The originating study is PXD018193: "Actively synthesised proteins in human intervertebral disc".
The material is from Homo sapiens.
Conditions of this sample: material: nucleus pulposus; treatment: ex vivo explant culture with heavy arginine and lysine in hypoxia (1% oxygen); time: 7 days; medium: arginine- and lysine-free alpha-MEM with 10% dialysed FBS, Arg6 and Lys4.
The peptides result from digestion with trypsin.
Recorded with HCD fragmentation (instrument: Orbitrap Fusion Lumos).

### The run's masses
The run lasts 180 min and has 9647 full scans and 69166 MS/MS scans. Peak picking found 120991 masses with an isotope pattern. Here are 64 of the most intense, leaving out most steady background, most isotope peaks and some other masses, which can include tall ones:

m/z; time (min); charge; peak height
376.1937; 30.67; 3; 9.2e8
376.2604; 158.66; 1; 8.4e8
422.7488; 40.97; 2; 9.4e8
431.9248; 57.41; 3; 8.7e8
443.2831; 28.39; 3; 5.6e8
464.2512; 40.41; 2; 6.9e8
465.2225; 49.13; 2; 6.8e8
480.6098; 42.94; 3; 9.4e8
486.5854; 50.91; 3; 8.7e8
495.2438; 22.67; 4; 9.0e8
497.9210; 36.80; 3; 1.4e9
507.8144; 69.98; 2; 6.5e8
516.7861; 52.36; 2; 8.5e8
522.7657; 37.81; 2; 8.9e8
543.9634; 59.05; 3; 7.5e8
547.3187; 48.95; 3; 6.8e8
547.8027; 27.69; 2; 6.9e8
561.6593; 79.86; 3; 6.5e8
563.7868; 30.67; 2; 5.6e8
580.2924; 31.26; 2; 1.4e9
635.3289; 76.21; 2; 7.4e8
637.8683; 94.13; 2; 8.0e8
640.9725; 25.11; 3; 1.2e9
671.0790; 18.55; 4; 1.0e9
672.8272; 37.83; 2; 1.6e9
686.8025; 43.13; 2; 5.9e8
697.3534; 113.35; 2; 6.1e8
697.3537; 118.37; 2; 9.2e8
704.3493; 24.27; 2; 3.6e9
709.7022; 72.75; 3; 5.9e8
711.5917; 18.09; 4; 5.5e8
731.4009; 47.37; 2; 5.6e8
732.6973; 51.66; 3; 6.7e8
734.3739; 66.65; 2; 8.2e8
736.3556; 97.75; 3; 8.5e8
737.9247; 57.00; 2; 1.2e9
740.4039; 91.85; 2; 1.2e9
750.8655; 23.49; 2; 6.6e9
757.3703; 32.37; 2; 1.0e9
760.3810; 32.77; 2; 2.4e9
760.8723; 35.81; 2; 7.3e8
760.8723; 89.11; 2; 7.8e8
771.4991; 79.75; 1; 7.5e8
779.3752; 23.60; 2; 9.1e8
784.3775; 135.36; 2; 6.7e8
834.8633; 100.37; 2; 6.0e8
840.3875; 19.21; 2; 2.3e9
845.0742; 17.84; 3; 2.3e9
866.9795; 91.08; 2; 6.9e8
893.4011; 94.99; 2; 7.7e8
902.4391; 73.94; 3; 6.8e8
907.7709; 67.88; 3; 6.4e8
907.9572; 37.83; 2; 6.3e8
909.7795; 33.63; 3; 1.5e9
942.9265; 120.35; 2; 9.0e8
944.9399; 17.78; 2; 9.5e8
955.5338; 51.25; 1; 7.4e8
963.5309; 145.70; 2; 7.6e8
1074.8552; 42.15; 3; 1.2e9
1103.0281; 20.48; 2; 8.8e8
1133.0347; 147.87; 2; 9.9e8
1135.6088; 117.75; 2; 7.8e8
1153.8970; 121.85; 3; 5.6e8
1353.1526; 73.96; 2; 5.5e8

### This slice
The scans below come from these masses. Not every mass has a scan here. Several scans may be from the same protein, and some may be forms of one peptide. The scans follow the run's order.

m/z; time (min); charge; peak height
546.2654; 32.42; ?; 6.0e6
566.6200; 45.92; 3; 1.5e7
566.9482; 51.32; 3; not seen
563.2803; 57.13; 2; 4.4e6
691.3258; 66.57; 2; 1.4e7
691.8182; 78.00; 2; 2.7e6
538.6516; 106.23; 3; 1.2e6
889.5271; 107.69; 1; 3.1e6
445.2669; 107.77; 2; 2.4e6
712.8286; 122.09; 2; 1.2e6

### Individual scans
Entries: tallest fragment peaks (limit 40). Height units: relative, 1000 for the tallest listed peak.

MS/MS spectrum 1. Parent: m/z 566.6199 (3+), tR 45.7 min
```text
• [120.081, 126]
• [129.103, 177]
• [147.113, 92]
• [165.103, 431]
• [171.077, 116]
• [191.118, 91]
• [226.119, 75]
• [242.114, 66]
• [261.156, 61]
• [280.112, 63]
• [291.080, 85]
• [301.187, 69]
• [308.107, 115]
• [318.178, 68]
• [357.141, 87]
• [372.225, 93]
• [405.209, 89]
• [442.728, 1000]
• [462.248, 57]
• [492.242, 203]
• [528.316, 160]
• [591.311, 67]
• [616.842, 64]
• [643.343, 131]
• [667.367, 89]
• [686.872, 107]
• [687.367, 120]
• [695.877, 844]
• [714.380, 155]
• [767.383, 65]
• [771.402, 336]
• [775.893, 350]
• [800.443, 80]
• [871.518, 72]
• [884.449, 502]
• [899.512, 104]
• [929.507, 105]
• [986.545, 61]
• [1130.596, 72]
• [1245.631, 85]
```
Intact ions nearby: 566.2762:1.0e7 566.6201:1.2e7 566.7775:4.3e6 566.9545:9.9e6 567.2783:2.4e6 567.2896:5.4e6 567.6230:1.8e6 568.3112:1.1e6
Top candidate: FC(cam)GTFRPGALVSSGNK
Reliability: 99%
Ions assigned:
- F immonium, 120.081
- y1-H2O, 129.103
- y1, 147.113
- PGA internal, 226.119
- y2, 261.156
- a2, 280.112
- b2, 308.107
- y3, 318.178
- y4, 405.209
- GTFR internal, 462.248
- y5, 492.242
- y6, 591.311
- y12++, 616.842
- y13++, 667.367
- y14-H2O++, 686.872
- y7-NH3, 687.367
- y14++, 695.877
- y15-NH3++, 767.383
- y15++, 775.893
- y10, 929.507

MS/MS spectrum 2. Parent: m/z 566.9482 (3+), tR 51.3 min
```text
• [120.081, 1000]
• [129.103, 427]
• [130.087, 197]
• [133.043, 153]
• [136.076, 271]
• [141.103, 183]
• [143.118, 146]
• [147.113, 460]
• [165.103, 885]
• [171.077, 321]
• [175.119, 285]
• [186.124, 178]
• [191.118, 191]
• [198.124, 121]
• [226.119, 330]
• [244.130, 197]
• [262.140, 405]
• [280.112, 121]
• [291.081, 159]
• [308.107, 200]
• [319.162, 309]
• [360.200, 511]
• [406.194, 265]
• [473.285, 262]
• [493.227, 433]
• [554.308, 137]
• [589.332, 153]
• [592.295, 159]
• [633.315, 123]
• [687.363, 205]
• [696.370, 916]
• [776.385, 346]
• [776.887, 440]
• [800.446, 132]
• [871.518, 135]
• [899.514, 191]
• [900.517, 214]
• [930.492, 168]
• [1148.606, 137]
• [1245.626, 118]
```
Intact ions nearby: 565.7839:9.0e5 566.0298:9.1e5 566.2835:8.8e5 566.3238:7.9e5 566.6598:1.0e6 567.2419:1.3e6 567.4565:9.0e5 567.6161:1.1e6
Against scan 1, the neutral mass is about 0.98 Da heavier. The peaks in common include scan 1's b2 and y1. Shifted by that mass: scan 1's y2 to 262.140, y3 to 319.162, y4 to 406.194, y5 to 493.227, y6 to 592.295.
Top candidate: FC(cam)GTFRPGALVSSGN(deam)K
Reliability: 98%
Ions assigned:
- F immonium, 120.081
- y1-H2O, 129.103
- y1-NH3, 130.087
- C(cam) immonium, 133.043
- y1, 147.113
- PGA internal, 226.119
- y2-H2O, 244.130
- y2, 262.140
- a2, 280.112
- b2, 308.107
- y3, 319.162
- y4, 406.194
- y5, 493.227
- y6, 592.295
- y7-H2O, 687.363
- y14++, 696.370
- y15++, 776.385
- y15++ M+1, 776.887
- y10, 930.492

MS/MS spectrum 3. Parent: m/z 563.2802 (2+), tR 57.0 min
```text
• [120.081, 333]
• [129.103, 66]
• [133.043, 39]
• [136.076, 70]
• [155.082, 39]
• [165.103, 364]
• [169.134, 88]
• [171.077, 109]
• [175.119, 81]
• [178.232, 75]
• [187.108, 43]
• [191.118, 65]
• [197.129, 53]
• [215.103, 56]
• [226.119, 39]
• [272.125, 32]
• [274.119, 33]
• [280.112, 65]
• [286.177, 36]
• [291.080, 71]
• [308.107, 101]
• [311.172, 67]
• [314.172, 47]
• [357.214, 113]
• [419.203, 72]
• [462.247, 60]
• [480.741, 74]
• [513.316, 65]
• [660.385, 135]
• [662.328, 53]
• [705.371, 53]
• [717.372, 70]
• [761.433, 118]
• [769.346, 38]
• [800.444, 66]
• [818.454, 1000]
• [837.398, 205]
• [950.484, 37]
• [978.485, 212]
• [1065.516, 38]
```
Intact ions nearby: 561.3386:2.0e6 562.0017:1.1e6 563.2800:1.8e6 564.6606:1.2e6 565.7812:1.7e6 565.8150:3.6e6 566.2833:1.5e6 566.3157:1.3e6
Top candidate: FC(cam)GTFRPGAL
Reliability: 99%
Ions assigned:
- F immonium, 120.081
- C(cam) immonium, 133.043
- PG internal, 155.082
- PGA internal, 226.119
- a2, 280.112
- b2, 308.107
- y4, 357.214
- GTFR internal, 462.247
- y9-H2O++, 480.741
- y5, 513.316
- y6, 660.385
- y7, 761.433
- b6, 769.346
- y8-H2O, 800.444
- y8, 818.454
- y9, 978.485

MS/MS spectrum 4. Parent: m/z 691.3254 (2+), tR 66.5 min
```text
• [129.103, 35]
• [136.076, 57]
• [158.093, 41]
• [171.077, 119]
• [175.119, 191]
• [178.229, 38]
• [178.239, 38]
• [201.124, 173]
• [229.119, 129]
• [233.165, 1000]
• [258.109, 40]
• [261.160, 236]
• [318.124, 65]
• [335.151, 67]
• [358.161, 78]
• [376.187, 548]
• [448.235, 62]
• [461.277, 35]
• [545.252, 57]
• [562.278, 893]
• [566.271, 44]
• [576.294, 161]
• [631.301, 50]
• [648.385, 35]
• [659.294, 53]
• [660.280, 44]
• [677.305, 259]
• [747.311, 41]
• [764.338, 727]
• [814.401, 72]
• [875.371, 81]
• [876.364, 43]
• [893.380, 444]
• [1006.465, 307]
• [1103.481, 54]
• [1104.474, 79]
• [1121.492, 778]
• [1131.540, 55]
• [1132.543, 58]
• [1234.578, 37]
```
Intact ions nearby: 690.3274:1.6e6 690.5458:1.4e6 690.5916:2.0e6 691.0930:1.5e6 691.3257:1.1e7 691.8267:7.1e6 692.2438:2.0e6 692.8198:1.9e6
Top candidate: FIDLESDNLC(cam)R
Reliability: 99%
Ions assigned:
- y1-NH3, 158.093
- y1, 175.119
- ID-CO internal, 201.124
- ID internal, 229.119
- a2, 233.165
- b2, 261.160
- y2-NH3, 318.124
- y2, 335.151
- DLE internal, 358.161
- b3, 376.187
- y3, 448.235
- y4-NH3, 545.252
- y4, 562.278
- y5-H2O, 659.294
- y5-NH3, 660.280
- y5, 677.305
- y6-NH3, 747.311
- y6, 764.338
- y7-H2O, 875.371
- y7, 893.380
- y8, 1006.465
- y9-H2O, 1103.481
- y9-NH3, 1104.474
- y9, 1121.492
- y10, 1234.578

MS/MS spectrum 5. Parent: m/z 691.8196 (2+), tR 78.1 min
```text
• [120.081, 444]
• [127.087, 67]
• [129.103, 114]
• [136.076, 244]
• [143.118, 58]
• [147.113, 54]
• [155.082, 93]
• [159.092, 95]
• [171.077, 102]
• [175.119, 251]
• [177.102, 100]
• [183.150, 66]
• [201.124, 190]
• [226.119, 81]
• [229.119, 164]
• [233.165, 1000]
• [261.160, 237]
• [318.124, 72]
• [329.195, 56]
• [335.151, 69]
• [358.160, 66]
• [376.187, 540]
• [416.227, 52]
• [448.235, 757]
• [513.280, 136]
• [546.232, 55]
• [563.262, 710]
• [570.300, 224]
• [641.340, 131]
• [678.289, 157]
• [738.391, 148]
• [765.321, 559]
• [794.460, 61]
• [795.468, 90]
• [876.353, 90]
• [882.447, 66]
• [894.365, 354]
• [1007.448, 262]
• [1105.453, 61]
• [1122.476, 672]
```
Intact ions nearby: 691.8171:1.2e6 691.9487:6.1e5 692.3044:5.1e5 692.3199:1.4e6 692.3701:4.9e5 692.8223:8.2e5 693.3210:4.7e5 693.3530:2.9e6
Relative to scan 4, this peptide measures about 0.99 Da heavier. Shared peaks include that scan's b2, b3, y1, y2 and y3. Moved by the same mass: scan 4's y4 to 563.262, y5 to 678.289, y6 to 765.321, y7 to 894.365, y8 to 1007.448.
Top candidate: FIDLESDN(deam)LC(cam)R
Reliability: 99%
Ions assigned:
- F immonium, 120.081
- y1, 175.119
- ID-CO internal, 201.124
- ID internal, 229.119
- a2, 233.165
- b2, 261.160
- y2-NH3, 318.124
- y2, 335.151
- DLE internal, 358.160
- b3, 376.187
- y3, 448.235
- y4-NH3, 546.232
- y4, 563.262
- y5, 678.289
- y6, 765.321
- y7-H2O, 876.353
- y7, 894.365
- y8, 1007.448
- y9-NH3, 1105.453
- y9, 1122.476

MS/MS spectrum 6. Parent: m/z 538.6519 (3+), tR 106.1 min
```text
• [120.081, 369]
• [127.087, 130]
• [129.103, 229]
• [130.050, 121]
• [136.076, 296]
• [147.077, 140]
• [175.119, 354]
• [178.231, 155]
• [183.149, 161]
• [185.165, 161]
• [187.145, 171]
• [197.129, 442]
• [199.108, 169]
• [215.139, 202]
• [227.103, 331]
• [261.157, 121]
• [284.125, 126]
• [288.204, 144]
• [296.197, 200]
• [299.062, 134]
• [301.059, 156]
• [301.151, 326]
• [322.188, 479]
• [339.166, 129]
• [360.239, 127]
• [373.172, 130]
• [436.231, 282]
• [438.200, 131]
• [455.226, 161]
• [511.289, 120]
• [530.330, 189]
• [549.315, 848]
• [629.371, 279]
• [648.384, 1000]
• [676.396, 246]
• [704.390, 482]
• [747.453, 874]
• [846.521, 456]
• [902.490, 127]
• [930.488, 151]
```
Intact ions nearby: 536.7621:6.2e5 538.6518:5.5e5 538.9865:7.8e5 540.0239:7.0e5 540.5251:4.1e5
Top candidate: ITVPEGK(carb)VVVLNFR
Reliability: 85%
Alternative assignments: anything else (15%)
Ions assigned:
- F immonium, 120.081
- y1, 175.119
- a2, 187.145
- b2-H2O, 197.129
- PE-CO internal, 199.108
- b2, 215.139
- PE internal, 227.103
- PEG internal, 284.125
- b3-H2O, 296.197
- y2, 322.188
- y3, 436.231
- PEGK(carb) internal, 455.226
- y4, 549.315
- y5, 648.384
- y6, 747.453
- y7, 846.521

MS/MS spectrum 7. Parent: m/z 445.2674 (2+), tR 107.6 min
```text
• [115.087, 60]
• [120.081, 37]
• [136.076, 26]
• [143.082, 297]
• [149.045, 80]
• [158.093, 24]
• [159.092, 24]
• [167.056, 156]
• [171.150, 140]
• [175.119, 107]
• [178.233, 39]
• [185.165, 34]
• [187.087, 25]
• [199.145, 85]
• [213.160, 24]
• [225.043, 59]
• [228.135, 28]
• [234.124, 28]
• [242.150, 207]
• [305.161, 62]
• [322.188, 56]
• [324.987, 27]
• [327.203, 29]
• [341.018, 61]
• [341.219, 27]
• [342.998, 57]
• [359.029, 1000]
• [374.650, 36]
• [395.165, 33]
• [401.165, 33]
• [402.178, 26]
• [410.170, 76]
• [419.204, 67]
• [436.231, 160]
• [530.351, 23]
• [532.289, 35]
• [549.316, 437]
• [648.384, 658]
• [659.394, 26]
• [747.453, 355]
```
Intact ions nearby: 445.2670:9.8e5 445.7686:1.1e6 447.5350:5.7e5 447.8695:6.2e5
Relative to scan 6, this peptide measures about 724.41 Da lighter. The peaks in common include scan 6's y1, y2, y3, y4, y5 and y6.
Top candidate: (carb)-VVVLNFR
Reliability: 85%
Alternative assignments: anything else (15%)
Ions assigned:
- a1, 115.087
- F immonium, 120.081
- b1, 143.082
- y1-NH3, 158.093
- VV-CO internal, 171.150
- y1, 175.119
- VL-CO internal, 185.165
- VV internal, 199.145
- VL internal, 213.160
- LN internal, 228.135
- b2, 242.150
- y2-NH3, 305.161
- y2, 322.188
- VLN internal, 327.203
- b3, 341.219
- y3-NH3, 419.204
- y3, 436.231
- y4-NH3, 532.289
- y4, 549.316
- y5, 648.384
- y6, 747.453

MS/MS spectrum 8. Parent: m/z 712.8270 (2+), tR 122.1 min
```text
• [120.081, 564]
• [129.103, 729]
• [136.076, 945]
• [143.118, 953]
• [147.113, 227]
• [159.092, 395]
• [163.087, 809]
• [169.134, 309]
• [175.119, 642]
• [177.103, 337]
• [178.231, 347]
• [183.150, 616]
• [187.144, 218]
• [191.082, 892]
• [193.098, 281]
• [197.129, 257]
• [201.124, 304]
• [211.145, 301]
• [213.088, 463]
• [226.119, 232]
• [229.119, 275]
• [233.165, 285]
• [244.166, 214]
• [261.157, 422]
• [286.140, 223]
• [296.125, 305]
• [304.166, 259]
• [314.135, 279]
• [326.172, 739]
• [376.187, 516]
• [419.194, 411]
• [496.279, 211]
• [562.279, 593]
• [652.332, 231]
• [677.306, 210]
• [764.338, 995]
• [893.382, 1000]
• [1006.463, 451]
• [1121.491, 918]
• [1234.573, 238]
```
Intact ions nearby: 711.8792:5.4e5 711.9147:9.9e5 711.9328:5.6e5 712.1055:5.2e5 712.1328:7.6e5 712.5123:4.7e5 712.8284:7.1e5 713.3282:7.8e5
Against scan 4, this peptide measures about 43.00 Da heavier. The peaks in common include scan 4's y1, y4, y5, y6, y7, y8, y9 and y10. Moved by the same mass: scan 4's b2 to 304.166, b3 to 419.194.
Top candidate: (carb)-FIDLESDNLC(cam)R
Reliability: 90%
Ions assigned:
- F immonium, 120.081
- a1, 163.087
- y1, 175.119
- b1, 191.082
- ID-CO internal, 201.124
- ID internal, 229.119
- b2, 304.166
- b3, 419.194
- y4, 562.279
- y5, 677.306
- y6, 764.338
- y7, 893.382
- y8, 1006.463
- y9, 1121.491
- y10, 1234.573

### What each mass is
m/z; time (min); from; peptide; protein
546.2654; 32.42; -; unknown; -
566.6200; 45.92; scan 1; FC(cam)GTFRPGALVSSGNK; PCOLCE2
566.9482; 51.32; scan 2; FC(cam)GTFRPGALVSSGN(deam)K; PCOLCE2
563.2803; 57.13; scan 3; FC(cam)GTFRPGAL; PCOLCE2
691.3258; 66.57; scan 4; FIDLESDNLC(cam)R; PCOLCE2
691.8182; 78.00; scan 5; FIDLESDN(deam)LC(cam)R; PCOLCE2
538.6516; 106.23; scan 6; ITVPEGK(carb)VVVLNFR; PCOLCE2
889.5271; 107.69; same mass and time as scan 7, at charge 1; (carb)-VVVLNFR; PCOLCE2
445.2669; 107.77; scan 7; (carb)-VVVLNFR; PCOLCE2
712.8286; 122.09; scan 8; (carb)-FIDLESDNLC(cam)R; PCOLCE2

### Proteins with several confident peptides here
- Scans 1, 2, 3, 4, 5, 6, 7 and 8: 5 peptides of Procollagen C-endopeptidase enhancer 2 (PCOLCE2, Q9UKZ9). These scans cover residues 63-87 and 106-121 of its 415 residues.